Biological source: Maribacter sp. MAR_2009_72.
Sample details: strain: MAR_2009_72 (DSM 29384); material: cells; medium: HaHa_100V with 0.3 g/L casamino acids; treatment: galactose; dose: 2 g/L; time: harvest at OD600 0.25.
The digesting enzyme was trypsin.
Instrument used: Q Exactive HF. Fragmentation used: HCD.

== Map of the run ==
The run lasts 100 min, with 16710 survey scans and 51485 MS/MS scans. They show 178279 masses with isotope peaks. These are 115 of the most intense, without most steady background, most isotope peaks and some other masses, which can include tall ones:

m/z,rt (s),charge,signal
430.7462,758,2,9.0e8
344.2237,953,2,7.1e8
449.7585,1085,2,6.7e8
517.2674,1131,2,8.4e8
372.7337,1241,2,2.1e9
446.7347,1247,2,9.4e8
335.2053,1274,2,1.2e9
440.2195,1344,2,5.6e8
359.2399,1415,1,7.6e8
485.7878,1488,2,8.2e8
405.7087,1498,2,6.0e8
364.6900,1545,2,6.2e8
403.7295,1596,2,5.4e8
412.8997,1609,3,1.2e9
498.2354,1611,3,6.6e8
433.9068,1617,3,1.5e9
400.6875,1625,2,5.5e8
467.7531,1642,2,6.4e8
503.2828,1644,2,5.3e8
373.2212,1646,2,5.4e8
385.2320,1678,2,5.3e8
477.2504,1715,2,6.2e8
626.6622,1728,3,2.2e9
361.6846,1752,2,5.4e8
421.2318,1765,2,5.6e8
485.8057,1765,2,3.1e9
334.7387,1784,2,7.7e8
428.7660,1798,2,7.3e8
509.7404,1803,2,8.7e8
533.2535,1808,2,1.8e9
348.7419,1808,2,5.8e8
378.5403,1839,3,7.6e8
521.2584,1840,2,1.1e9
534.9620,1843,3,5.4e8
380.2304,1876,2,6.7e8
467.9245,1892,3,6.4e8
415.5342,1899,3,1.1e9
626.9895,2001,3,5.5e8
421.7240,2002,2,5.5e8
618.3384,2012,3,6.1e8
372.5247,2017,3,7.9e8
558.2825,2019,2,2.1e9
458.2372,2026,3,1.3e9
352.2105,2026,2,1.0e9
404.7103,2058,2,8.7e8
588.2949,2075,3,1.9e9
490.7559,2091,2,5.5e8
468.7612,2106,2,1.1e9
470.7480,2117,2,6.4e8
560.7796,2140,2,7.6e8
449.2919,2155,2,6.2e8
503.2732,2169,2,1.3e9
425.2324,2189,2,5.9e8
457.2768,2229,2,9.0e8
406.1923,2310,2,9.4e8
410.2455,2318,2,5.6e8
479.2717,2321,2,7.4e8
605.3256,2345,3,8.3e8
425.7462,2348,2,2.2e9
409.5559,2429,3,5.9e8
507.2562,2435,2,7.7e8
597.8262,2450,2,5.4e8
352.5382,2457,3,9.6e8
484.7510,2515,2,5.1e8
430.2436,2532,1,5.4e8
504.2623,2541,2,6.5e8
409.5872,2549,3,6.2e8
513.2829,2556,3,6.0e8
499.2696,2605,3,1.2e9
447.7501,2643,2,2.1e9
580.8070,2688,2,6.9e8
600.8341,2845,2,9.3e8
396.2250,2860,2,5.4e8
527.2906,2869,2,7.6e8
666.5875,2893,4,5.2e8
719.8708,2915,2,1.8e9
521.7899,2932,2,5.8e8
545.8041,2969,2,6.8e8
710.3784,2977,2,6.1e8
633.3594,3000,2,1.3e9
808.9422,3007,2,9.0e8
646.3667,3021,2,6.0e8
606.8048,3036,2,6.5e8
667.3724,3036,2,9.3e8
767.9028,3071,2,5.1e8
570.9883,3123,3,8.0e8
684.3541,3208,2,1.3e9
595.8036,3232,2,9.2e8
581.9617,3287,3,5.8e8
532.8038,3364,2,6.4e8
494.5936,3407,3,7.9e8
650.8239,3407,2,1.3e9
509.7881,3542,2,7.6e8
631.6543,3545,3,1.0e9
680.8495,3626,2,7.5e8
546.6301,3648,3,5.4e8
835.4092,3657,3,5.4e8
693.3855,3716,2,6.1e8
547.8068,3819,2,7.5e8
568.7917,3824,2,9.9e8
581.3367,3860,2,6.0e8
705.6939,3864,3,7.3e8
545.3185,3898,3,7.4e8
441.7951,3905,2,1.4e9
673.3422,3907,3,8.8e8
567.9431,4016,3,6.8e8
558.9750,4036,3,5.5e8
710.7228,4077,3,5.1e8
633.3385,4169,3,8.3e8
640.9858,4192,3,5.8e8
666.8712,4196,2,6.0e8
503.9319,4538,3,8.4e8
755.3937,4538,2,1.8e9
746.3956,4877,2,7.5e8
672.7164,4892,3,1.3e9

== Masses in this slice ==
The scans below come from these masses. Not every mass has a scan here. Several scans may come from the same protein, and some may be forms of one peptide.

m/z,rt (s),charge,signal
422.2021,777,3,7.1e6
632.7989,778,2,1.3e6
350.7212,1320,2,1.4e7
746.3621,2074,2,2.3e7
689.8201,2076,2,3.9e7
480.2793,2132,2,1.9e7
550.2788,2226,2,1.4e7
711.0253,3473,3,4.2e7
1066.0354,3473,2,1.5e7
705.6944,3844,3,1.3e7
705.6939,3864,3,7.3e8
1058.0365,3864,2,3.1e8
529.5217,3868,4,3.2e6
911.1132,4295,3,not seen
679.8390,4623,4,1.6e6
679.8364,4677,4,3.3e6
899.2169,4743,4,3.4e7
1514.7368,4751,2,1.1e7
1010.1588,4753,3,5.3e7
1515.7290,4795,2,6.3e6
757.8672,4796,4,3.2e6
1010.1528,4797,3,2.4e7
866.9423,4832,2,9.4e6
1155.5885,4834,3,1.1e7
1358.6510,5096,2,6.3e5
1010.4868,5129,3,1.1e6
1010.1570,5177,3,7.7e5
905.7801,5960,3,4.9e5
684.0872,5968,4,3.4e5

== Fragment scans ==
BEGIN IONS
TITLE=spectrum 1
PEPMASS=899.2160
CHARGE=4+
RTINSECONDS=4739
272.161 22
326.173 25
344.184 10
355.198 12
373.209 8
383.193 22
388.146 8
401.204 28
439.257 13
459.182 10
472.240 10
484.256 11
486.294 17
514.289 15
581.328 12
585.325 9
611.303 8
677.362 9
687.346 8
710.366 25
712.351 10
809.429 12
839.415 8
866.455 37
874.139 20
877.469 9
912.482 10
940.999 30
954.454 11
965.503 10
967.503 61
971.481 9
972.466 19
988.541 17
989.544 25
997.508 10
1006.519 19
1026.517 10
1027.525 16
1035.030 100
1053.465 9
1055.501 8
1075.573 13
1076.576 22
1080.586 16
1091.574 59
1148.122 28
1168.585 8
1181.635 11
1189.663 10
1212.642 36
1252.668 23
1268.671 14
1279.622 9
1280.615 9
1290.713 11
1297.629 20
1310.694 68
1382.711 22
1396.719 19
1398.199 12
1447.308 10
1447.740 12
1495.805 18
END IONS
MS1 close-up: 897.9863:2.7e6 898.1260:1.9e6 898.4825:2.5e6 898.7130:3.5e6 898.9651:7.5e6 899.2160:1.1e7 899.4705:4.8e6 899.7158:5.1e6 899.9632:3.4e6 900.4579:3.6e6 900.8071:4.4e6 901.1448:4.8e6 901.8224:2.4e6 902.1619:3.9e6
Top candidate: IETGIANTGDPVEIIGMGAEKLNSTITGVEMFRK with an M+2 precursor (confidence 99%)
Marked peaks: 581.328 is y4, 710.366 is y5, 809.429 is y6, 866.455 is y7, 967.503 is y8, 484.256 is y8²⁺, 1080.586 is y9, 1181.635 is y10, 1268.671 is y11, 1382.711 is y12, 1495.805 is y13, 912.482 is y16²⁺, 940.999 is y17²⁺, 1006.519 is y18²⁺, 1035.030 is y19²⁺, 1091.574 is y20²⁺, 1148.122 is y21²⁺, 1212.642 is y22²⁺, 1310.694 is y24²⁺, 874.139 is y24³⁺, 1396.719 is y26²⁺, 344.184 is b3, 401.204 is b4, 514.289 is b5, 585.325 is b6, 972.466 is b10, 1168.585 is b12, 1297.629 is b13, 997.508 is y18-H2O²⁺, 1026.517 is y19-NH3²⁺, 326.173 is b3-H2O, 383.193 is b4-H2O, 954.454 is b10-H2O, 1279.622 is b13-H2O, 373.209 is a4, 486.294 is a5, 272.161 is internal TGI, 388.146 is internal NTGD, 439.257 is internal PVEI, 1280.615 is b13-H2O M+1

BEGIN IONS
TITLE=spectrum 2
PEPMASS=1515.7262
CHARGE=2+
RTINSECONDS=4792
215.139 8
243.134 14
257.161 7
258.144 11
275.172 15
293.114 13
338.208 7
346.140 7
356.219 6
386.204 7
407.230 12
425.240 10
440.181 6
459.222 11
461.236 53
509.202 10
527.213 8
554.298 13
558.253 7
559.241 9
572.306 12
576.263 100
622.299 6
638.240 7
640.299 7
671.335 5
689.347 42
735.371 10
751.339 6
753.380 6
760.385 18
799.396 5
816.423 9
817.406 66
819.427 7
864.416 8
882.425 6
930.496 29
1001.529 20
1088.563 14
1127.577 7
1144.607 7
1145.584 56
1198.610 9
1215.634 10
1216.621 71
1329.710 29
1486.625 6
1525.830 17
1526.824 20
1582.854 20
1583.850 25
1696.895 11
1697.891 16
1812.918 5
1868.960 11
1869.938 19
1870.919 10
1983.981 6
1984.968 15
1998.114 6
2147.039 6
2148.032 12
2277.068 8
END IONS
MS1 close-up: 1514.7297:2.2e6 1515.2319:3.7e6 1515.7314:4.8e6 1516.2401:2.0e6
Top candidate: ELLSFYEYDGDNGPVIAGSALGALN(+0.98)GEQK with an M+2 precursor (confidence 90%)
Marked peaks: 275.172 is y2, 461.236 is y4, 576.263 is y5, 689.347 is y6, 760.385 is y7, 817.406 is y8, 930.496 is y9, 1001.529 is y10, 1088.563 is y11, 1145.584 is y12, 1216.621 is y13, 1329.710 is y14, 1525.830 is y16, 1582.854 is y17, 1696.895 is y18, 1868.960 is y20, 1983.981 is y21, 2147.039 is y22, 243.134 is b2, 356.219 is b3, 753.380 is b6, 882.425 is b7, 257.161 is y2-H2O, 258.144 is y2-NH3, 386.204 is y3-H2O, 558.253 is y5-H2O, 559.241 is y5-NH3, 671.335 is y6-H2O, 799.396 is y8-H2O, 1127.577 is y12-H2O, 1198.610 is y13-H2O, 338.208 is b3-H2O, 425.240 is b4-H2O, 572.306 is b5-H2O, 735.371 is b6-H2O, 864.416 is b7-H2O, 1486.625 is b13-NH3, 215.139 is a2, 293.114 is internal YE, 440.181 is internal FYE, 527.213 is internal SFYE, 1526.824 is y16 M+1, 1583.850 is y17 M+1, 1697.891 is y18 M+1, 1984.968 is y21 M+1, 2148.032 is y22 M+1

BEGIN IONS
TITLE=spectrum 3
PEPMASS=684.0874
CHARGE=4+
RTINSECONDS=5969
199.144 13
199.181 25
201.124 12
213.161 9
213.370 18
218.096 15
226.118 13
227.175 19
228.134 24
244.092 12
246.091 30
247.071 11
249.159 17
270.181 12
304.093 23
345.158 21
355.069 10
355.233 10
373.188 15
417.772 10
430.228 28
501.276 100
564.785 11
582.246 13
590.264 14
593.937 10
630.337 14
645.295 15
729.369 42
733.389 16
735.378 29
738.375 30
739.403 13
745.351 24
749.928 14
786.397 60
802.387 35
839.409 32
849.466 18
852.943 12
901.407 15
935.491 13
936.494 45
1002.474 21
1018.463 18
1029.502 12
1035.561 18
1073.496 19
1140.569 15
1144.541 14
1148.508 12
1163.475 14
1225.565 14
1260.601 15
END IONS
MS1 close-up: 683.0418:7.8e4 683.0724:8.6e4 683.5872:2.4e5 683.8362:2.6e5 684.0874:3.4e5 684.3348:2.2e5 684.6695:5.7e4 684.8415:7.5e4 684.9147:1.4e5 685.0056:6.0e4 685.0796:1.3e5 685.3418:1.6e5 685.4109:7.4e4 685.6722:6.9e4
Top candidate: NMVTGAAQM(+15.99)DGAILVVAATDGPMPQTR with an M+2 precursor (confidence 85%); else other (confidence 15%)
Marked peaks: 501.276 is y4, 729.369 is y6, 786.397 is y7, 901.407 is y8, 1002.474 is y9, 1073.496 is y10, 1144.541 is y11, 246.091 is b2, 345.158 is b3, 645.295 is b7, 1163.475 is b12, 218.096 is a2, 244.092 is internal DGA, 270.181 is internal VVA, 355.233 is internal GAIL

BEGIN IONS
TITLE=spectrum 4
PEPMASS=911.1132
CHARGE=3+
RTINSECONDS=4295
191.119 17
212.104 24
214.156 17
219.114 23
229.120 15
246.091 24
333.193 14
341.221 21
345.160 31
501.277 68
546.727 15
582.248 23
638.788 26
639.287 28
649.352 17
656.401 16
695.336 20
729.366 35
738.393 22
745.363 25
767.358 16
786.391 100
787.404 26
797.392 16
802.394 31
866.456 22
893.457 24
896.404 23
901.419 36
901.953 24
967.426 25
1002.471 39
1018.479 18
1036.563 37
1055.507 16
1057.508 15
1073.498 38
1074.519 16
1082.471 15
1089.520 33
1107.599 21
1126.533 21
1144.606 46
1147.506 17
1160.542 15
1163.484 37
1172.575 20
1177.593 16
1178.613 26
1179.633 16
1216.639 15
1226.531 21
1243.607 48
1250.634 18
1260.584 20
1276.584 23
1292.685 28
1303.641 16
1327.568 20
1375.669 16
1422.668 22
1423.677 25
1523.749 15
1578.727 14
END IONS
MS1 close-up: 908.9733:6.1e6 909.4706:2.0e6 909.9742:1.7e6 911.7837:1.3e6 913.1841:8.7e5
Top candidate: NMVTGAAQM(+15.99)DGAILVVAATDGPMPQTR (confidence 90%)
Marked peaks: 501.277 is y4, 729.366 is y6, 786.391 is y7, 901.419 is y8, 1002.471 is y9, 1073.498 is y10, 1243.607 is y12, 246.091 is b2, 345.160 is b3, 1163.484 is b12, 1055.507 is y10-H2O, 1126.533 is y11-H2O

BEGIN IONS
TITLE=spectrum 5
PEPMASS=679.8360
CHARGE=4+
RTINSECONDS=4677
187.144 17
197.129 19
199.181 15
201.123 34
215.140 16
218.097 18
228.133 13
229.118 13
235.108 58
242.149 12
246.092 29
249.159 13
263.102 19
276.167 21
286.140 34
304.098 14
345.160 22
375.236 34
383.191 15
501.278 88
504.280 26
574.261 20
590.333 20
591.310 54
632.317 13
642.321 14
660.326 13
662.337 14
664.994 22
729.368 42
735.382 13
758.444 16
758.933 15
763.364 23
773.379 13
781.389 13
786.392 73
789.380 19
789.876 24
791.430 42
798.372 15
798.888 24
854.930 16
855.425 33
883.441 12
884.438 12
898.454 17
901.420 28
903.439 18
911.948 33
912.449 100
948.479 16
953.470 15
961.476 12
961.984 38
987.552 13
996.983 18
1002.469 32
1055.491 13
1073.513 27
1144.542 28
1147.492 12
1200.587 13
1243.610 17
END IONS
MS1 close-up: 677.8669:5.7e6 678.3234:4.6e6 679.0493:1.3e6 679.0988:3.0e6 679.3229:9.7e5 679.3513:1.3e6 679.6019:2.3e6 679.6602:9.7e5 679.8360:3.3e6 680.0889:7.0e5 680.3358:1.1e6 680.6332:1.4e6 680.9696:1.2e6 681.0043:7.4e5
Top candidate: NMVTGAAQMDGAILVVAATDGPMPQTR with an M+1 precursor (confidence 98%)
Marked peaks: 276.167 is y2, 501.278 is y4, 632.317 is y5, 729.368 is y6, 786.392 is y7, 901.420 is y8, 1002.469 is y9, 1073.513 is y10, 1144.542 is y11, 1243.610 is y12, 246.092 is b2, 345.160 is b3, 574.261 is b6, 1147.492 is b12, 1055.491 is y10-H2O, 218.097 is a2, 242.149 is internal GAI, 304.098 is internal MDG

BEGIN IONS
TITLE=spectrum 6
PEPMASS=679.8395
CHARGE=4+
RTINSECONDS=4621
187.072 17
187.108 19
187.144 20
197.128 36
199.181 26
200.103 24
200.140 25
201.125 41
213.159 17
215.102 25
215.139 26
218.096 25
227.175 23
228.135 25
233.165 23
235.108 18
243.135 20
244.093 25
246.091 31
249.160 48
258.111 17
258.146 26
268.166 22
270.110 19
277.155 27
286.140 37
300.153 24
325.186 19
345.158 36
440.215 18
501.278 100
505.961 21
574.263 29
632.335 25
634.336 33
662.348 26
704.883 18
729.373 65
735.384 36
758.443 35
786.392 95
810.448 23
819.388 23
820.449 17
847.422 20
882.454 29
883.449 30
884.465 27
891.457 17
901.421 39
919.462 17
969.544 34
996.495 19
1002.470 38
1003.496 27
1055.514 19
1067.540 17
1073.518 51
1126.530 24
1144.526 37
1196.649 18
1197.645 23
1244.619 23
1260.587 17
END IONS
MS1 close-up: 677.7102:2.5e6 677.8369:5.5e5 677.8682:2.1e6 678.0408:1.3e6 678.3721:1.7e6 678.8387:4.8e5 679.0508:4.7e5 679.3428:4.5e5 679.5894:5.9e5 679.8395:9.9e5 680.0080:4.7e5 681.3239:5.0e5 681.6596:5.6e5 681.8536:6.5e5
Top candidate: NMVTGAAQMDGAILVVAATDGPMPQTR with an M+1 precursor (confidence 90%)
Marked peaks: 501.278 is y4, 729.373 is y6, 786.392 is y7, 901.421 is y8, 1002.470 is y9, 1073.518 is y10, 1144.526 is y11, 820.449 is y16²⁺, 246.091 is b2, 345.158 is b3, 574.263 is b6, 1260.587 is b13, 1055.514 is y10-H2O, 1126.530 is y11-H2O, 218.096 is a2, 200.103 is internal GAA, 244.093 is internal DGA, 258.146 is internal VTG, 270.110 is internal DGP

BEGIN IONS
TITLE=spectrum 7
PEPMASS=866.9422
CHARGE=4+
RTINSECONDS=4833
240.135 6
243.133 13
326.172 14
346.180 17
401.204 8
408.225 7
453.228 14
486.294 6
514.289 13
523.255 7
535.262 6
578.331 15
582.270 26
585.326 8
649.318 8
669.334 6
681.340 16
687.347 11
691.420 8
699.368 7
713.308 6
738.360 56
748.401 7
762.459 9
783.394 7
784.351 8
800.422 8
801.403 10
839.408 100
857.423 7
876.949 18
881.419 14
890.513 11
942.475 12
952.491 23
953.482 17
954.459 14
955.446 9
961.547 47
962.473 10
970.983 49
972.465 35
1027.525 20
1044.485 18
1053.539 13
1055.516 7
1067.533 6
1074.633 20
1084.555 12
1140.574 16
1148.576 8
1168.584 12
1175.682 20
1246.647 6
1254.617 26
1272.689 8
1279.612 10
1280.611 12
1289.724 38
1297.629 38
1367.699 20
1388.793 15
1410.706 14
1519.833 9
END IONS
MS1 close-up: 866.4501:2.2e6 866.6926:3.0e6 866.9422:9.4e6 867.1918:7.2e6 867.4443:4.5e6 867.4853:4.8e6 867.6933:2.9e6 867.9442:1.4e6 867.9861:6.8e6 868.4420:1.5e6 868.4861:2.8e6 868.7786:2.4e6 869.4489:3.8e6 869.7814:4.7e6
Top candidate: IETGIANTGDPVEIIGMGAEKLNSTITGVEMFR with an M+1 precursor (confidence 99%)
Marked peaks: 453.228 is y3, 582.270 is y4, 681.340 is y5, 738.360 is y6, 839.408 is y7, 952.491 is y8, 1053.539 is y9, 1140.574 is y10, 1254.617 is y11, 1367.699 is y12, 748.401 is y13²⁺, 876.949 is y16²⁺, 942.475 is y17²⁺, 970.983 is y18²⁺, 1027.525 is y19²⁺, 1246.647 is y23²⁺, 243.133 is b2, 401.204 is b4, 514.289 is b5, 585.326 is b6, 699.368 is b7, 800.422 is b8, 972.465 is b10, 1168.584 is b12, 1297.629 is b13, 1410.706 is b14, 962.473 is y18-NH3²⁺, 326.172 is b3-H2O, 783.394 is b8-NH3, 954.459 is b10-H2O, 955.446 is b10-NH3, 1279.612 is b13-H2O, 1280.611 is b13-NH3, 486.294 is a5

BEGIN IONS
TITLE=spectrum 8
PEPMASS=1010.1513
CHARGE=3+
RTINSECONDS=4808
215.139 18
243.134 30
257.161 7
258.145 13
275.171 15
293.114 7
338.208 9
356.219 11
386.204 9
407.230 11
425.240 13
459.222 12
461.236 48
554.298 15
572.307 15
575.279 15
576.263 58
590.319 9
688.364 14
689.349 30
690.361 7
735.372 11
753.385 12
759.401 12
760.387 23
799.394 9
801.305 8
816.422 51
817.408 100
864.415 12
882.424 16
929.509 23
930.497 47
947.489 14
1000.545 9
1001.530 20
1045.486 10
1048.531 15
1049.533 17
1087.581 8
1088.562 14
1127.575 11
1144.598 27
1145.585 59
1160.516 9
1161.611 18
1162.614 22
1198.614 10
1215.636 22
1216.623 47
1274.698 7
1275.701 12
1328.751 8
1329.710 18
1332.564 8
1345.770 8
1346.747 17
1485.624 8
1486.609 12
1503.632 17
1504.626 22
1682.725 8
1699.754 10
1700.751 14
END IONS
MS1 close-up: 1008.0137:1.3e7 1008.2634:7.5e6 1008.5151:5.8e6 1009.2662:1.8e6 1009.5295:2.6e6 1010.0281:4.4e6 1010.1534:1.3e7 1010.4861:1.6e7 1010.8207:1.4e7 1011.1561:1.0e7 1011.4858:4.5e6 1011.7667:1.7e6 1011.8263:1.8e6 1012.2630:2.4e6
Top candidate: ELLSFYEYDGDNGPVIAGSALGALN(+0.98)GEQK (confidence 95%)
Marked peaks: 275.171 is y2, 461.236 is y4, 576.263 is y5, 689.349 is y6, 760.387 is y7, 817.408 is y8, 930.497 is y9, 1001.530 is y10, 1088.562 is y11, 1145.585 is y12, 1216.623 is y13, 1329.710 is y14, 243.134 is b2, 356.219 is b3, 590.319 is b5, 753.385 is b6, 882.424 is b7, 1045.486 is b8, 1160.516 is b9, 1332.564 is b11, 1503.632 is b13, 1699.754 is b15, 257.161 is y2-H2O, 258.145 is y2-NH3, 386.204 is y3-H2O, 799.394 is y8-H2O, 1127.575 is y12-H2O, 1198.614 is y13-H2O, 338.208 is b3-H2O, 425.240 is b4-H2O, 572.307 is b5-H2O, 735.372 is b6-H2O, 864.415 is b7-H2O, 1485.624 is b13-H2O, 1486.609 is b13-NH3, 1682.725 is b15-NH3, 215.139 is a2, 293.114 is internal YE, 1504.626 is b13 M+1, 1700.751 is b15 M+1

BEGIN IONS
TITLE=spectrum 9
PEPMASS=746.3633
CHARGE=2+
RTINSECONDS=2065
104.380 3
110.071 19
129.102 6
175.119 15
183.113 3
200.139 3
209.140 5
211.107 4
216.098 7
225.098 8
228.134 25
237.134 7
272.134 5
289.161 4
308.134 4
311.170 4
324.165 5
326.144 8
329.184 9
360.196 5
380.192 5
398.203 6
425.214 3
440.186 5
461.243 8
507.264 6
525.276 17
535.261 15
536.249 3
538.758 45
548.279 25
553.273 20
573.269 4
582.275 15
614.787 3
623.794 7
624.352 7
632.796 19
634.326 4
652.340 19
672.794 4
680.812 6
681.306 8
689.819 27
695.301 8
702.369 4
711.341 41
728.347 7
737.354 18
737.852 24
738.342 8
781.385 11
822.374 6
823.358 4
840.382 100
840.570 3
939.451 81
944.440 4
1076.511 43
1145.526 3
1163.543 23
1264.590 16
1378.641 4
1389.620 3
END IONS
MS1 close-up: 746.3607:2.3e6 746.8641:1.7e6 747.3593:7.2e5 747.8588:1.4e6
Top candidate: INTSHVEYSTANR (confidence 99%)
Marked peaks: 175.119 is y1, 289.161 is y2, 360.196 is y3, 461.243 is y4, 548.279 is y5, 711.341 is y6, 840.382 is y7, 939.451 is y8, 1076.511 is y9, 538.758 is y9²⁺, 1163.543 is y10, 582.275 is y10²⁺, 1264.590 is y11, 632.796 is y11²⁺, 1378.641 is y12, 689.819 is y12²⁺, 228.134 is b2, 329.184 is b3, 553.273 is b5, 652.340 is b6, 781.385 is b7, 944.440 is b8, 272.134 is y2-NH3, 822.374 is y7-H2O, 823.358 is y7-NH3, 1145.526 is y10-H2O, 573.269 is y10-H2O²⁺, 623.794 is y11-H2O²⁺, 680.812 is y12-H2O²⁺, 681.306 is y12-NH3²⁺, 211.107 is b2-NH3, 311.170 is b3-H2O, 398.203 is b4-H2O, 535.261 is b5-H2O, 536.249 is b5-NH3, 634.326 is b6-H2O, 200.139 is a2, 525.276 is a5, 737.354 is parent-H2O²⁺, 737.852 is parent-NH3²⁺, 209.140 is internal HV-CO, 216.098 is internal NT, 225.098 is internal SH, 237.134 is internal HV, 308.134 is internal TSH-H2O, 324.165 is internal SHV, 326.144 is internal TSH, 425.214 is internal TSHV, 440.186 is internal NTSH, 110.071 is H immonium

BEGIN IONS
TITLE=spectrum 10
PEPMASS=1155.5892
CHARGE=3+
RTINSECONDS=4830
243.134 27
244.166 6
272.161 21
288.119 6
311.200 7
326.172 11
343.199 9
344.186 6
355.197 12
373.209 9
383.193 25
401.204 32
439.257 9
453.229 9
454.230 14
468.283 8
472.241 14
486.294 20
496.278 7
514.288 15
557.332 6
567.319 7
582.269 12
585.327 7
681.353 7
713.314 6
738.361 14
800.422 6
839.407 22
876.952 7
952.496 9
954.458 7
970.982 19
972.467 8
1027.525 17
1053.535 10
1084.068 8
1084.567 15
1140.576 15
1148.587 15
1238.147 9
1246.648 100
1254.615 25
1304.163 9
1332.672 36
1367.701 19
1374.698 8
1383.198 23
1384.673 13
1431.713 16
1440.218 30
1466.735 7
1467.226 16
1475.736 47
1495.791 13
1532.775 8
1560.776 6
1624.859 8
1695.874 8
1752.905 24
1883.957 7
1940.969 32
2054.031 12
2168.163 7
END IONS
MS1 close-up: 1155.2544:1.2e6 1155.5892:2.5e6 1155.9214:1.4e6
Top candidate: IETGIANTGDPVEIIGMGAEKLNSTITGVEMFR with an M+1 precursor (confidence 99%)
Marked peaks: 453.229 is y3, 582.269 is y4, 738.361 is y6, 839.407 is y7, 952.496 is y8, 1053.535 is y9, 1140.576 is y10, 1254.615 is y11, 1367.701 is y12, 1495.791 is y13, 1695.874 is y15, 1752.905 is y16, 876.952 is y16²⁺, 1940.969 is y18, 970.982 is y18²⁺, 2054.031 is y19, 1027.525 is y19²⁺, 1084.068 is y20²⁺, 1148.587 is y21²⁺, 1246.648 is y23²⁺, 1304.163 is y24²⁺, 1332.672 is y25²⁺, 1383.198 is y26²⁺, 1440.218 is y27²⁺, 1475.736 is y28²⁺, 1560.776 is y30²⁺, 243.134 is b2, 344.186 is b3, 401.204 is b4, 514.288 is b5, 585.327 is b6, 800.422 is b8, 972.467 is b10, 1238.147 is y23-NH3²⁺, 1374.698 is y26-NH3²⁺, 1431.713 is y27-NH3²⁺, 1466.735 is y28-H2O²⁺, 1467.226 is y28-NH3²⁺, 326.172 is b3-H2O, 383.193 is b4-H2O, 496.278 is b5-H2O, 567.319 is b6-H2O, 681.353 is b7-H2O, 954.458 is b10-H2O, 373.209 is a4, 486.294 is a5, 557.332 is a6, 272.161 is internal TGI, 288.119 is internal ETG, 343.199 is internal TGIA, 439.257 is internal PVEI, 1084.567 is y20²⁺ M+1

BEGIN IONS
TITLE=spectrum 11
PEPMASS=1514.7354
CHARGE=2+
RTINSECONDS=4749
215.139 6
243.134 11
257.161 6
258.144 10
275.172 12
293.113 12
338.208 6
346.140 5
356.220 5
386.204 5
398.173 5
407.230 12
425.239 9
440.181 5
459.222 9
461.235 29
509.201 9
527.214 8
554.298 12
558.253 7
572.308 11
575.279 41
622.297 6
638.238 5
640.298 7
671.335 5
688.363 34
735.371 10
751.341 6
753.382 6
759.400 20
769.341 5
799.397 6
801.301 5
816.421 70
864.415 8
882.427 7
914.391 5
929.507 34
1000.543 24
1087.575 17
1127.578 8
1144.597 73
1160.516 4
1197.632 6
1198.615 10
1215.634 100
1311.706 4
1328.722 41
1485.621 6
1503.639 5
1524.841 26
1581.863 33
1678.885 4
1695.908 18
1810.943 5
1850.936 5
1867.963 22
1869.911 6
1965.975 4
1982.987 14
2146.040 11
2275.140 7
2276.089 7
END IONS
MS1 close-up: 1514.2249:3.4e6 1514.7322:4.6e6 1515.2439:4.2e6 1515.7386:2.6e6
Top candidate: ELLSFYEYDGDNGPVIAGSALGALNGEQK with an M+1 precursor (confidence 99%)
Marked peaks: 275.172 is y2, 461.235 is y4, 575.279 is y5, 688.363 is y6, 759.400 is y7, 816.421 is y8, 929.507 is y9, 1000.543 is y10, 1087.575 is y11, 1144.597 is y12, 1215.634 is y13, 1328.722 is y14, 1524.841 is y16, 1581.863 is y17, 1695.908 is y18, 1810.943 is y19, 1867.963 is y20, 1982.987 is y21, 2146.040 is y22, 243.134 is b2, 356.220 is b3, 753.382 is b6, 882.427 is b7, 1160.516 is b9, 1503.639 is b13, 257.161 is y2-H2O, 258.144 is y2-NH3, 386.204 is y3-H2O, 558.253 is y5-NH3, 671.335 is y6-NH3, 799.397 is y8-NH3, 1127.578 is y12-NH3, 1197.632 is y13-H2O, 1198.615 is y13-NH3, 1678.885 is y18-NH3, 1850.936 is y20-NH3, 338.208 is b3-H2O, 425.239 is b4-H2O, 572.308 is b5-H2O, 735.371 is b6-H2O, 864.415 is b7-H2O, 1485.621 is b13-H2O, 215.139 is a2, 293.113 is internal YE, 398.173 is internal SFY, 440.181 is internal FYE, 527.214 is internal SFYE

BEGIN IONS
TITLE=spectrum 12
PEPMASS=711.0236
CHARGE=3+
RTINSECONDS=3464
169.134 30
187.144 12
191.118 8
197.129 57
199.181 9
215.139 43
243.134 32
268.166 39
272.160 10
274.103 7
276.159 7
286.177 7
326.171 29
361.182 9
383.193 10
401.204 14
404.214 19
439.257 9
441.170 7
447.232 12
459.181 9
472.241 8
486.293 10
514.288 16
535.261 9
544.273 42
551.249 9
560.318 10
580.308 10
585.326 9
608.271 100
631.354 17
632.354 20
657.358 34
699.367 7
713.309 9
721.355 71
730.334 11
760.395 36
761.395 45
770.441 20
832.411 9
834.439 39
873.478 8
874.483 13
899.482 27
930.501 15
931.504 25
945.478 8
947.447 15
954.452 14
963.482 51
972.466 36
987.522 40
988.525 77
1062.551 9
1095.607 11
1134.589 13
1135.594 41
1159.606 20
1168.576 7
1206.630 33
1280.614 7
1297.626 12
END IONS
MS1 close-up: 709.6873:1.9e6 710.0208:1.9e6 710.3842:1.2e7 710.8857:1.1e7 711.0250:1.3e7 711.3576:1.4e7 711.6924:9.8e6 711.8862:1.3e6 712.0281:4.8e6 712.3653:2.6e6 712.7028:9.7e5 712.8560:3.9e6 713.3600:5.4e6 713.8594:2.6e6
Top candidate: IETGIANTGDPVEIIGM(+15.99)GAEK (confidence 99%)
Marked peaks: 276.159 is y2, 404.214 is y4, 551.249 is y5, 608.271 is y6, 721.355 is y7, 361.182 is y7²⁺, 834.439 is y8, 963.482 is y9, 1062.551 is y10, 1159.606 is y11, 580.308 is y11²⁺, 243.134 is b2, 401.204 is b4, 514.288 is b5, 585.326 is b6, 699.367 is b7, 972.466 is b10, 1168.576 is b12, 1297.626 is b13, 544.273 is y6-CH4SO, 657.358 is y7-CH4SO, 770.441 is y8-CH4SO, 899.482 is y9-CH4SO, 945.478 is y9-H2O, 1095.607 is y11-CH4SO, 326.171 is b3-H2O, 383.193 is b4-H2O, 954.452 is b10-H2O, 215.139 is a2, 486.293 is a5, 169.134 is internal PV-CO, 197.129 is internal PV, 272.160 is internal TGI, 274.103 is internal TGD, 439.257 is internal PVEI
Apparently also in the isolation window: ITAFGGIEALNTGR [z=2] - 286.177 is b3, 447.232 is y4, 560.318 is y5, 631.354 is y6, 760.395 is y7, 873.478 is y8, 930.501 is y9, 987.522 is y10, 1134.589 is y11

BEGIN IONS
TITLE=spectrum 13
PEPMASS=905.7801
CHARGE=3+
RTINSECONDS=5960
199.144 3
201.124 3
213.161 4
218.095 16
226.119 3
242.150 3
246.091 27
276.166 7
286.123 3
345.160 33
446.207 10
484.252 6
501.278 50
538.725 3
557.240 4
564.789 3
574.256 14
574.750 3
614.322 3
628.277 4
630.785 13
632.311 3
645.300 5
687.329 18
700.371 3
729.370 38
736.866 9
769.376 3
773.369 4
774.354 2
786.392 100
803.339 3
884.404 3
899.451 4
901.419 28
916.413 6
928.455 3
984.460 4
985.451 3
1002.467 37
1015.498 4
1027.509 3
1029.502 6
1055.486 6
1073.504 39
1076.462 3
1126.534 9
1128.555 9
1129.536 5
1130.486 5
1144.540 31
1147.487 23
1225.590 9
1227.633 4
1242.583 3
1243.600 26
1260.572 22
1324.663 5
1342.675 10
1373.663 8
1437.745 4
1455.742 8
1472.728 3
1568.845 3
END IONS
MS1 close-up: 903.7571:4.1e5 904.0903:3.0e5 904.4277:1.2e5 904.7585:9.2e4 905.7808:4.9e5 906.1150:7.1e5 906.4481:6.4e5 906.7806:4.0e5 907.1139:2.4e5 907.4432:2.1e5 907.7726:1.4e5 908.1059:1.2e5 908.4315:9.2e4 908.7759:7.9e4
Compared with scan 4, this peptide measures about 16.00 Da lighter. The peaks in common include that scan's b3, y4, y6, y7, y8, y9, y10 and y12. Shifted by that mass: that scan's b12 to 1147.487.
Top candidate: NMVTGAAQMDGAILVVAATDGPMPQTR (confidence 99%)
Marked peaks: 276.166 is y2, 501.278 is y4, 632.311 is y5, 729.370 is y6, 786.392 is y7, 901.419 is y8, 1002.467 is y9, 1073.504 is y10, 1144.540 is y11, 1243.600 is y12, 1342.675 is y13, 1568.845 is y15, 246.091 is b2, 345.160 is b3, 446.207 is b4, 645.300 is b7, 773.369 is b8, 1147.487 is b12, 1260.572 is b13, 1373.663 is b14, 1472.728 is b15, 484.252 is y4-NH3, 984.460 is y9-H2O, 1055.486 is y10-H2O, 1126.534 is y11-H2O, 1225.590 is y12-H2O, 1324.663 is y13-H2O, 1437.745 is y14-H2O, 1027.509 is y20-NH3²⁺, 557.240 is b6-NH3, 628.277 is b7-NH3, 218.095 is a2, 199.144 is internal VV, 201.124 is internal VT, 213.161 is internal LV, 226.119 is internal PQ, 242.150 is internal GAI, 286.123 is internal GPM

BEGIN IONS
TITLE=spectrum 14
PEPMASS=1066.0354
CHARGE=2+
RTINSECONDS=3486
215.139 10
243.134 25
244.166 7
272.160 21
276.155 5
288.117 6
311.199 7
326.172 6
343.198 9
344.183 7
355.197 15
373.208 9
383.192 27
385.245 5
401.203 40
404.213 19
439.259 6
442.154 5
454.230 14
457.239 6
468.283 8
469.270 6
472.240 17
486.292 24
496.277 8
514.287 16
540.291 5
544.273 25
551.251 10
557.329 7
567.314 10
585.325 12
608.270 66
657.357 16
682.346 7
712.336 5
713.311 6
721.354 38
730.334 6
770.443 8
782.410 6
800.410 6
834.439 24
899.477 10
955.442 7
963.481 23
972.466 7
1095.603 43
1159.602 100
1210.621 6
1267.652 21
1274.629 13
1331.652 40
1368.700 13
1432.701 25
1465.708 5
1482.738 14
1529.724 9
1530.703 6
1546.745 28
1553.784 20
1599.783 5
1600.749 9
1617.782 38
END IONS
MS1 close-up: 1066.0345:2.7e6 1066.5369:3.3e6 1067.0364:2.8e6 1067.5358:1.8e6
The same neutral mass as scan 12, at another charge and at about the same time. Recurring here: that scan's y2, y4, y5, y6, y7, y8, y9 and y11.
Top candidate: IETGIANTGDPVEIIGM(+15.99)GAEK (confidence 99%)
Marked peaks: 276.155 is y2, 404.213 is y4, 551.251 is y5, 608.270 is y6, 721.354 is y7, 834.439 is y8, 963.481 is y9, 1159.602 is y11, 1274.629 is y12, 1331.652 is y13, 1432.701 is y14, 1546.745 is y15, 1617.782 is y16, 243.134 is b2, 344.183 is b3, 401.203 is b4, 514.287 is b5, 585.325 is b6, 800.410 is b8, 972.466 is b10, 544.273 is y6-CH4SO, 657.357 is y7-CH4SO, 770.443 is y8-CH4SO, 899.477 is y9-CH4SO, 1095.603 is y11-CH4SO, 1267.652 is y13-CH4SO, 1368.700 is y14-CH4SO, 1482.738 is y15-CH4SO, 1529.724 is y15-NH3, 1553.784 is y16-CH4SO, 1600.749 is y16-NH3, 326.172 is b3-H2O, 383.192 is b4-H2O, 496.277 is b5-H2O, 567.314 is b6-H2O, 682.346 is b7-NH3, 782.410 is b8-H2O, 955.442 is b10-NH3, 215.139 is a2, 373.208 is a4, 486.292 is a5, 557.329 is a6, 272.160 is internal TGI, 288.117 is internal ETG, 343.198 is internal TGIA

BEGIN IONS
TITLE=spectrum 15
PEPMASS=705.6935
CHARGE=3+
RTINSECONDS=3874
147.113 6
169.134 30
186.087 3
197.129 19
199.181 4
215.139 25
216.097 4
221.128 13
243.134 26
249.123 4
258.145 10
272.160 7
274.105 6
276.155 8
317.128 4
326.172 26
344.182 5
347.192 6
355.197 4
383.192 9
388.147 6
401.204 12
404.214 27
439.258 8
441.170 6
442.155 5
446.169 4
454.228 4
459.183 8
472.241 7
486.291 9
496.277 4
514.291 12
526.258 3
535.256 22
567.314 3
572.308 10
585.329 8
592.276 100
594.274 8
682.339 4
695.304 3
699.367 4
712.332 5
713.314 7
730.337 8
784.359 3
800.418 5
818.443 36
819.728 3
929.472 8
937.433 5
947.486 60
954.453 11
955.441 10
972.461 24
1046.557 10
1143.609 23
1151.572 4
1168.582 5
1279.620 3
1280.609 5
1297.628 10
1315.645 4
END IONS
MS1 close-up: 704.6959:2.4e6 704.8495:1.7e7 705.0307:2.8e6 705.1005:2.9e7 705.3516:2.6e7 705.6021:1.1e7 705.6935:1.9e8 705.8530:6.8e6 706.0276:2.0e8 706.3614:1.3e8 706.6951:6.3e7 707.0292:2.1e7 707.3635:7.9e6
Compared with scan 12, this peptide measures about 15.99 Da lighter. The peaks in common include that scan's b5, b6, b7, b10, b12, b13, y2 and y4. Moved by the same mass: that scan's y5 to 535.256, y6 to 592.276, y8 to 818.443, y9 to 947.486, y10 to 1046.557.
Top candidate: IETGIANTGDPVEIIGMGAEK (confidence 99%)
Marked peaks: 147.113 is y1, 276.155 is y2, 347.192 is y3, 404.214 is y4, 535.256 is y5, 592.276 is y6, 818.443 is y8, 947.486 is y9, 1046.557 is y10, 1143.609 is y11, 572.308 is y11²⁺, 1315.645 is y13, 243.134 is b2, 344.182 is b3, 401.204 is b4, 514.291 is b5, 585.329 is b6, 699.367 is b7, 800.418 is b8, 972.461 is b10, 1168.582 is b12, 1297.628 is b13, 258.145 is y2-H2O, 929.472 is y9-H2O, 326.172 is b3-H2O, 383.192 is b4-H2O, 496.277 is b5-H2O, 567.314 is b6-H2O, 682.339 is b7-NH3, 954.453 is b10-H2O, 955.441 is b10-NH3, 1279.620 is b13-H2O, 1280.609 is b13-NH3, 215.139 is a2, 486.291 is a5, 169.134 is internal PV-CO, 186.087 is internal AN, 197.129 is internal PV, 216.097 is internal NT, 272.160 is internal TGI, 274.105 is internal TGD, 317.128 is internal GMGA, 388.147 is internal NTGD, 439.258 is internal PVEI

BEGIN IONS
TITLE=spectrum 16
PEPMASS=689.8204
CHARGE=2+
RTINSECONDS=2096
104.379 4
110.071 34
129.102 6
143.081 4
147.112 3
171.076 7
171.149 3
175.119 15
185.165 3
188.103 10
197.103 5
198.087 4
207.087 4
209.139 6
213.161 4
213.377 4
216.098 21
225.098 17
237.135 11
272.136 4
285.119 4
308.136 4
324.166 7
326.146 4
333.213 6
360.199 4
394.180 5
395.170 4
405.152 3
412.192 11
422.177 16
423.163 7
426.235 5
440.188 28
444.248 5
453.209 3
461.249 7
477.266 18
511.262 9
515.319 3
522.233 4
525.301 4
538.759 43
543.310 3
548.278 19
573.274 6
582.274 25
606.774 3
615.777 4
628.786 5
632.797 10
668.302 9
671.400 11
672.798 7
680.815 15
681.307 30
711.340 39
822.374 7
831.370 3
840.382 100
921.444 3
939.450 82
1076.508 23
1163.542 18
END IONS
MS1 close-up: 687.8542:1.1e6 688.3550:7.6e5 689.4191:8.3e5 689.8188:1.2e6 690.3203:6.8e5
Against scan 9, the neutral mass is about 113.09 Da lighter. The two peak together, so the shorter may have broken off the longer in the ion source. Shared peaks include scan 9's y6, y7, y8, y9, y9²⁺, y10, y10²⁺ and y11²⁺. Moved by the same mass: that scan's b3 to 216.098 (b2 here), b5 to 440.188 (b4 here), b7 to 668.302 (b6 here), b8 to 831.370 (b7 here).
Top candidate: NTSHVEYSTANR (confidence 99%)
Marked peaks: 175.119 is y1, 360.199 is y3, 461.249 is y4, 548.278 is y5, 711.340 is y6, 840.382 is y7, 939.450 is y8, 1076.508 is y9, 538.759 is y9²⁺, 1163.542 is y10, 582.274 is y10²⁺, 632.797 is y11²⁺, 216.098 is b2, 440.188 is b4, 668.302 is b6, 831.370 is b7, 272.136 is y2-NH3, 822.374 is y7-H2O, 921.444 is y8-H2O, 573.274 is y10-H2O²⁺, 198.087 is b2-H2O, 285.119 is b3-H2O, 422.177 is b4-H2O, 423.163 is b4-NH3, 522.233 is b5-NH3, 188.103 is a2, 412.192 is a4, 680.815 is parent-H2O²⁺, 681.307 is parent-NH3²⁺, 197.103 is internal SH-CO, 207.087 is internal SH-H2O, 209.139 is internal HV-CO, 225.098 is internal SH, 237.135 is internal HV, 308.136 is internal TSH-H2O, 324.166 is internal SHV, 326.146 is internal TSH, 453.209 is internal SHVE, 110.071 is H immonium

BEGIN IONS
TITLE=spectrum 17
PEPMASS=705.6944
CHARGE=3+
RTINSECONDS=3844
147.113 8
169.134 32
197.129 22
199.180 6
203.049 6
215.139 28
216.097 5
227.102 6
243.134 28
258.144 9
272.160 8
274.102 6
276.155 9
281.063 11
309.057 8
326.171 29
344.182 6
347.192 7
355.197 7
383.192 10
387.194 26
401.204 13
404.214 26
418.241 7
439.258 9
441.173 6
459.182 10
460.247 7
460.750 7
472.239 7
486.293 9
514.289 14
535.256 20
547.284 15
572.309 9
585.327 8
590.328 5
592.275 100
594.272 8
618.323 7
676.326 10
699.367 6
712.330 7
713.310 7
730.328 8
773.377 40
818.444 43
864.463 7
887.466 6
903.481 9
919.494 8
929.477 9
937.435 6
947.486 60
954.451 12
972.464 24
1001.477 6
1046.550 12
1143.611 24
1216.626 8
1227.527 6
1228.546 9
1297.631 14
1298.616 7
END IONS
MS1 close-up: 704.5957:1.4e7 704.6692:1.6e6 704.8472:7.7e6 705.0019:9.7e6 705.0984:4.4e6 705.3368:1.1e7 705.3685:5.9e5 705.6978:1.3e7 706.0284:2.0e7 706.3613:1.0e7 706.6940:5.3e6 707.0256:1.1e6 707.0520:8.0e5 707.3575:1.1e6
Same precursor as scan 15. Recurring here: that scan's y4, y5, y6, y8, y9, y10, y11 and y11²⁺.
Top candidate: IETGIANTGDPVEIIGMGAEK (confidence 99%)
Marked peaks: 147.113 is y1, 276.155 is y2, 347.192 is y3, 404.214 is y4, 535.256 is y5, 592.275 is y6, 818.444 is y8, 947.486 is y9, 1046.550 is y10, 1143.611 is y11, 572.309 is y11²⁺, 243.134 is b2, 344.182 is b3, 401.204 is b4, 514.289 is b5, 585.327 is b6, 699.367 is b7, 972.464 is b10, 1297.631 is b13, 258.144 is y2-H2O, 929.477 is y9-H2O, 326.171 is b3-H2O, 383.192 is b4-H2O, 954.451 is b10-H2O, 215.139 is a2, 486.293 is a5, 169.134 is internal PV-CO, 197.129 is internal PV, 216.097 is internal NT, 272.160 is internal TGI, 274.102 is internal TGD, 439.258 is internal PVEI

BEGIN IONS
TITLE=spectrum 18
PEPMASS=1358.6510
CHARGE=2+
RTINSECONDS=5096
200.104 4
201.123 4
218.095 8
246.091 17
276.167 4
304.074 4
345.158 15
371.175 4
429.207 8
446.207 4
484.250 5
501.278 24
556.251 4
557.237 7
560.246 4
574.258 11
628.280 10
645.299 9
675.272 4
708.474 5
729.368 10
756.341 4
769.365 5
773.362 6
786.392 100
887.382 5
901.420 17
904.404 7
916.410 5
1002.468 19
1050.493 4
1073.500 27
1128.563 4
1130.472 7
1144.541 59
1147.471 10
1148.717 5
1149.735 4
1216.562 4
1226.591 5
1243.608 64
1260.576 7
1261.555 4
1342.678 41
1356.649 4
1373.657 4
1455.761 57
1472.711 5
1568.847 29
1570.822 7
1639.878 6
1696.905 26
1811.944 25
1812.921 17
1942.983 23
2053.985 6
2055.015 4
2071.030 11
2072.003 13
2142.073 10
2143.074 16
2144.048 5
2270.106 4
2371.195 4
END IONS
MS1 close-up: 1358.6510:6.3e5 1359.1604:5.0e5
Top candidate: NMVTGAAQMDGAILVVAATDGPMPQTR with an M+1 precursor (confidence 90%)
Marked peaks: 276.167 is y2, 501.278 is y4, 729.368 is y6, 786.392 is y7, 901.420 is y8, 1002.468 is y9, 1073.500 is y10, 1144.541 is y11, 1243.608 is y12, 1342.678 is y13, 1455.761 is y14, 1568.847 is y15, 1639.878 is y16, 1696.905 is y17, 1811.944 is y18, 1942.983 is y19, 2071.030 is y20, 2142.073 is y21, 2270.106 is y23, 2371.195 is y24, 246.091 is b2, 345.158 is b3, 446.207 is b4, 574.258 is b6, 645.299 is b7, 773.362 is b8, 904.404 is b9, 1260.576 is b13, 1373.657 is b14, 1472.711 is b15, 484.250 is y4-NH3, 769.365 is y7-NH3, 1226.591 is y12-NH3, 2053.985 is y20-NH3, 556.251 is b6-H2O, 557.237 is b6-NH3, 628.280 is b7-NH3, 756.341 is b8-NH3, 887.382 is b9-NH3, 1130.472 is b12-NH3, 218.095 is a2, 200.104 is internal AQ, 201.123 is internal VT, 2143.074 is y21 M+1

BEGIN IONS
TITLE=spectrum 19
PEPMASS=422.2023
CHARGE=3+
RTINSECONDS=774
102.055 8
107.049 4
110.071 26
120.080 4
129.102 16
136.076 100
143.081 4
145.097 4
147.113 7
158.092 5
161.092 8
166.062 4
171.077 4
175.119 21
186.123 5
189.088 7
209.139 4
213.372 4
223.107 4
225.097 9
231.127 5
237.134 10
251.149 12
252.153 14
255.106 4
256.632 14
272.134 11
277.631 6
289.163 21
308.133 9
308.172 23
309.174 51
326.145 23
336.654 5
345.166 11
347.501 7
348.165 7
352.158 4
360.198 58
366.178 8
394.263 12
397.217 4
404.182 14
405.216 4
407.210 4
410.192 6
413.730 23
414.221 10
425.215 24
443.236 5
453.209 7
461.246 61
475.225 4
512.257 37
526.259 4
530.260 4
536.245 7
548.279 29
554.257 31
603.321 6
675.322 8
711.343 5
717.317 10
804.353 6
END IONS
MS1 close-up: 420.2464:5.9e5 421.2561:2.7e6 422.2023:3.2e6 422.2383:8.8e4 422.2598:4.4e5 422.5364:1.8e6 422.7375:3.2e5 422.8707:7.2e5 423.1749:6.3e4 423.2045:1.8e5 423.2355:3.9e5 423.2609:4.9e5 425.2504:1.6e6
Compared with scan 16, the neutral mass is about 114.04 Da lighter. Recurring here: scan 16's y1, y3, y4, y5 and y6. Moved by the same mass: scan 16's b4 to 326.145 (b3 here), b6 to 554.257 (b5 here), b7 to 717.317 (b6 here).
Top candidate: TSHVEYSTANR (confidence 99%)
Marked peaks: 175.119 is y1, 289.163 is y2, 360.198 is y3, 461.246 is y4, 231.127 is y4²⁺, 548.279 is y5, 711.343 is y6, 189.088 is b2, 326.145 is b3, 425.215 is b4, 554.257 is b5, 277.631 is b5²⁺, 717.317 is b6, 804.353 is b7, 453.209 is b8²⁺, 158.092 is y1-NH3, 272.134 is y2-NH3, 443.236 is y4-H2O, 171.077 is b2-H2O, 308.133 is b3-H2O, 536.245 is b5-H2O, 161.092 is a2, 397.217 is a4, 526.259 is a5, 209.139 is internal HV-CO, 225.097 is internal SH, 237.134 is internal HV, 348.165 is internal HVE-H2O, 366.178 is internal HVE, 102.055 is E immonium, 110.071 is H immonium, 136.076 is Y immonium

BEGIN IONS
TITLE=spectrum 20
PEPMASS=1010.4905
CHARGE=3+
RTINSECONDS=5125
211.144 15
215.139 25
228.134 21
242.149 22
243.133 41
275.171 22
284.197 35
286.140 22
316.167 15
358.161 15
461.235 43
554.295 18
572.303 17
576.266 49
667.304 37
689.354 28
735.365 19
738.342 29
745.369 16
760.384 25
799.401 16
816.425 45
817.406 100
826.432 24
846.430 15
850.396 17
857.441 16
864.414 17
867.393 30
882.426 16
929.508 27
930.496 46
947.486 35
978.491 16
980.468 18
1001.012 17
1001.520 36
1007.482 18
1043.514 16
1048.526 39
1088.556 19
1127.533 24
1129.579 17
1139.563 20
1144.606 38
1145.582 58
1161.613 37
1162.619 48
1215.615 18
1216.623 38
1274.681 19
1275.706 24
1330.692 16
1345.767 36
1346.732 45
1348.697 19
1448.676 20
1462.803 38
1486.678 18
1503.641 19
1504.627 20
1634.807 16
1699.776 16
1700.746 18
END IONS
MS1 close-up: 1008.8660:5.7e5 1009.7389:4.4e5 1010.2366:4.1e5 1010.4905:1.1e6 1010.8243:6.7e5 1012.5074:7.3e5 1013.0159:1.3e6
Top candidate: ELLSFYEYDGDNGPVIAGSALGALN(+0.98)GEQK with an M+1 precursor (confidence 90%)
Marked peaks: 275.171 is y2, 461.235 is y4, 576.266 is y5, 689.354 is y6, 760.384 is y7, 817.406 is y8, 930.496 is y9, 1001.520 is y10, 1088.556 is y11, 1145.582 is y12, 1216.623 is y13, 243.133 is b2, 882.426 is b7, 1503.641 is b13, 1699.776 is b15, 799.401 is y8-H2O, 572.303 is b5-H2O, 735.365 is b6-H2O, 864.414 is b7-H2O, 215.139 is a2, 242.149 is internal IAG, 284.197 is internal VIA, 286.140 is internal LN(+0.98)G

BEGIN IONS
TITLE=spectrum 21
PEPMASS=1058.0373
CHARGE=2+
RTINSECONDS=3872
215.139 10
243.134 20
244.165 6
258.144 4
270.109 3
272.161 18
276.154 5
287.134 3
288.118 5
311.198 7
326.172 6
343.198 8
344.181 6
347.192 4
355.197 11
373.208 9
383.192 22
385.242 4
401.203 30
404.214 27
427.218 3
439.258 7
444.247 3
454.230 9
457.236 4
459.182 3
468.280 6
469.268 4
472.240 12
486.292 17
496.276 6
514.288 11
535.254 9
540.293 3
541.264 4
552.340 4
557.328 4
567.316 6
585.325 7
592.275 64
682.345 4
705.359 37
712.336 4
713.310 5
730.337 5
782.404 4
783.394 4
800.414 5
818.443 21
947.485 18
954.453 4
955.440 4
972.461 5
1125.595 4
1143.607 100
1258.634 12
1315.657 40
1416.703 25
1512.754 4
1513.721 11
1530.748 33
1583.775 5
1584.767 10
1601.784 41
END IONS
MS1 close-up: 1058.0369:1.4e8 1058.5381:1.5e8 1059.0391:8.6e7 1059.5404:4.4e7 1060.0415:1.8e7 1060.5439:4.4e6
The same neutral mass as scan 17, at another charge and at about the same time. Recurring here: that scan's y2, y3, y4, y5, y6, y8, y9 and y11.
Top candidate: IETGIANTGDPVEIIGMGAEK (confidence 99%)
Marked peaks: 276.154 is y2, 347.192 is y3, 404.214 is y4, 535.254 is y5, 592.275 is y6, 705.359 is y7, 818.443 is y8, 947.485 is y9, 1143.607 is y11, 1258.634 is y12, 1315.657 is y13, 1416.703 is y14, 1530.748 is y15, 1601.784 is y16, 243.134 is b2, 344.181 is b3, 401.203 is b4, 514.288 is b5, 585.325 is b6, 800.414 is b8, 972.461 is b10, 258.144 is y2-H2O, 1125.595 is y11-H2O, 1513.721 is y15-NH3, 1583.775 is y16-H2O, 1584.767 is y16-NH3, 326.172 is b3-H2O, 383.192 is b4-H2O, 496.276 is b5-H2O, 567.316 is b6-H2O, 682.345 is b7-NH3, 782.404 is b8-H2O, 783.394 is b8-NH3, 954.453 is b10-H2O, 955.440 is b10-NH3, 215.139 is a2, 373.208 is a4, 486.292 is a5, 557.328 is a6, 270.109 is internal GDP, 272.161 is internal TGI, 287.134 is internal ANT, 288.118 is internal ETG, 343.198 is internal TGIA, 439.258 is internal PVEI, 552.340 is internal PVEII

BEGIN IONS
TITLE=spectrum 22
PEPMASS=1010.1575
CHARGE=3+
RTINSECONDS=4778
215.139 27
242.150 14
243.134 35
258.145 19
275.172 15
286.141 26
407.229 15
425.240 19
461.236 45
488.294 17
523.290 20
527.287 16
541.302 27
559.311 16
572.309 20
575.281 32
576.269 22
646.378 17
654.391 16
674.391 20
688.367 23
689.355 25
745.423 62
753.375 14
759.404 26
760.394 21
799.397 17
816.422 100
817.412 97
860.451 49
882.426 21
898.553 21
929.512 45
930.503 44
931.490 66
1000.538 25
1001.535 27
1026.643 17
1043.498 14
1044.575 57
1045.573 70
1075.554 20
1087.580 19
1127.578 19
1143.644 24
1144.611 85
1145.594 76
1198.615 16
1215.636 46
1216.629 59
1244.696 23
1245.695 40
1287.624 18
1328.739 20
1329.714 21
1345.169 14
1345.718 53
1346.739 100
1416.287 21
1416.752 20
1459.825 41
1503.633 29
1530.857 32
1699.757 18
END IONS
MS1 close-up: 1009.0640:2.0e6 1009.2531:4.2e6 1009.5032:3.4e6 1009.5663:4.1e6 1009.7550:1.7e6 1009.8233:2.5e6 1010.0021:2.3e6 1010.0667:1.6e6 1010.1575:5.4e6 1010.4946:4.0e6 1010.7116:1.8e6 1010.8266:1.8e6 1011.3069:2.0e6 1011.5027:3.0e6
Top candidate: ELLSFYEYDGDNGPVIAGSALGALNGEQK with an M+1 precursor (confidence 90%); else ELLSFYEYDGDN(+0.98)GPVIAGSALGALNGEQK (confidence 5%)
Deamidation and a 13C precursor both add about 1 Da.
Marked peaks for the leading candidate: 275.172 is y2, 461.236 is y4, 575.281 is y5, 688.367 is y6, 759.404 is y7, 816.422 is y8, 929.512 is y9, 1000.538 is y10, 1087.580 is y11, 1144.611 is y12, 1215.636 is y13, 1328.739 is y14, 243.134 is b2, 753.375 is b6, 882.426 is b7, 1503.633 is b13, 1699.757 is b15, 258.145 is y2-NH3, 799.397 is y8-NH3, 1127.578 is y12-NH3, 1198.615 is y13-NH3, 425.240 is b4-H2O, 572.309 is b5-H2O, 215.139 is a2, 242.150 is internal IAG, 1001.535 is y10 M+1, 1216.629 is y13 M+1

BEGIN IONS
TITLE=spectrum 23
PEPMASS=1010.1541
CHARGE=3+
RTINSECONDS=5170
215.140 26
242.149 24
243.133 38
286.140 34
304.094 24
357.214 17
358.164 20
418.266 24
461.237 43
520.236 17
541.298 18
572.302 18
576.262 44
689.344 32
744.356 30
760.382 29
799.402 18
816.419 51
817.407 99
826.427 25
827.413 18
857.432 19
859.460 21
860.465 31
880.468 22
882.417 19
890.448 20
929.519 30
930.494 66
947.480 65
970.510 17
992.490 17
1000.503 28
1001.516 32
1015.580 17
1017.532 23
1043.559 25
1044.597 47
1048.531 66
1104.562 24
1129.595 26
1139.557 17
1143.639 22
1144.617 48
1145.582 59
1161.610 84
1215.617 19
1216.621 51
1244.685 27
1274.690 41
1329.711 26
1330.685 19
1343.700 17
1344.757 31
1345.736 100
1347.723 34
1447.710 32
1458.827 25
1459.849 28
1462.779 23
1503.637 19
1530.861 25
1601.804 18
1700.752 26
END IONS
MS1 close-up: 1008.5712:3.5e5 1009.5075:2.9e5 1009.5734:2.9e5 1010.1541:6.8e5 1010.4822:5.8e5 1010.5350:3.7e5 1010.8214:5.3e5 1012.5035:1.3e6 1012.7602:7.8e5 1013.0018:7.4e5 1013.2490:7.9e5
Same precursor as scan 8, but 6 min later. The peaks in common include that scan's y6, y7, y8, y9, y10, y12, y13 and y14.
Top candidate: ELLSFYEYDGDNGPVIAGSALGALN(+0.98)GEQK (confidence 99%)
Marked peaks: 461.237 is y4, 576.262 is y5, 689.344 is y6, 760.382 is y7, 817.407 is y8, 930.494 is y9, 1001.516 is y10, 1145.582 is y12, 1216.621 is y13, 1329.711 is y14, 992.490 is y21²⁺, 243.133 is b2, 882.417 is b7, 1503.637 is b13, 799.402 is y8-H2O, 572.302 is b5-H2O, 215.140 is a2, 242.149 is internal IAG, 286.140 is internal LN(+0.98)G

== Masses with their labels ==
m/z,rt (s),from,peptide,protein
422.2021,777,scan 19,TSHVEYSTANR,tuf
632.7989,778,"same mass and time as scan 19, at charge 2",TSHVEYSTANR,tuf
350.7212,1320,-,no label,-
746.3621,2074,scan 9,INTSHVEYSTANR,tuf
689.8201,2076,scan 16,NTSHVEYSTANR,tuf
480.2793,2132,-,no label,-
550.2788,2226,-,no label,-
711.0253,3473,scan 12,IETGIANTGDPVEIIGM(+15.99)GAEK,tuf
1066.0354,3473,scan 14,IETGIANTGDPVEIIGM(+15.99)GAEK,tuf
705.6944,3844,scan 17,IETGIANTGDPVEIIGMGAEK,tuf
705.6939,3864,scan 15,IETGIANTGDPVEIIGMGAEK,tuf
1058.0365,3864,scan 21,IETGIANTGDPVEIIGMGAEK,tuf
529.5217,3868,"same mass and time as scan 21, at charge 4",IETGIANTGDPVEIIGMGAEK,tuf
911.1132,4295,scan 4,NMVTGAAQM(+15.99)DGAILVVAATDGPMPQTR,tuf
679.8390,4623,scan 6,NMVTGAAQMDGAILVVAATDGPMPQTR with an M+1 precursor,tuf
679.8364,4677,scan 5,NMVTGAAQMDGAILVVAATDGPMPQTR with an M+1 precursor,tuf
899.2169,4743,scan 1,IETGIANTGDPVEIIGMGAEKLNSTITGVEMFRK with an M+2 precursor,tuf
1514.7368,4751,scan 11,ELLSFYEYDGDNGPVIAGSALGALNGEQK with an M+1 precursor,tuf
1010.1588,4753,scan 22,ELLSFYEYDGDNGPVIAGSALGALNGEQK with an M+1 precursor,tuf
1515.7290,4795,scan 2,ELLSFYEYDGDNGPVIAGSALGALN(+0.98)GEQK with an M+2 precursor,tuf
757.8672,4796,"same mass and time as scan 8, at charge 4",ELLSFYEYDGDNGPVIAGSALGALN(+0.98)GEQK,tuf
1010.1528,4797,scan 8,ELLSFYEYDGDNGPVIAGSALGALN(+0.98)GEQK,tuf
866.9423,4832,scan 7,IETGIANTGDPVEIIGMGAEKLNSTITGVEMFR with an M+1 precursor,tuf
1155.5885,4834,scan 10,IETGIANTGDPVEIIGMGAEKLNSTITGVEMFR with an M+1 precursor,tuf
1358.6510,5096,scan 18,NMVTGAAQMDGAILVVAATDGPMPQTR with an M+1 precursor,tuf
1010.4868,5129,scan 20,ELLSFYEYDGDNGPVIAGSALGALN(+0.98)GEQK with an M+1 precursor,tuf
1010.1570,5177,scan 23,ELLSFYEYDGDNGPVIAGSALGALN(+0.98)GEQK,tuf
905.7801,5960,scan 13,NMVTGAAQMDGAILVVAATDGPMPQTR,tuf
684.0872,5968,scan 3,NMVTGAAQM(+15.99)DGAILVVAATDGPMPQTR with an M+2 precursor,tuf

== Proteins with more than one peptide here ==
- Scans 1, 2, 3, 4, 5, 6, 7, 8, 9, 10, 11, 12, 13, 14, 15, 16, 17, 18, 19, 20, 21, 22 and 23: 8 peptides of Elongation factor Tu (tuf, A0A1H4J9K4, Maribacter dokdonensis). These scans cover residues 63-75, 91-117, 156-184 and 232-265 of its 395 residues.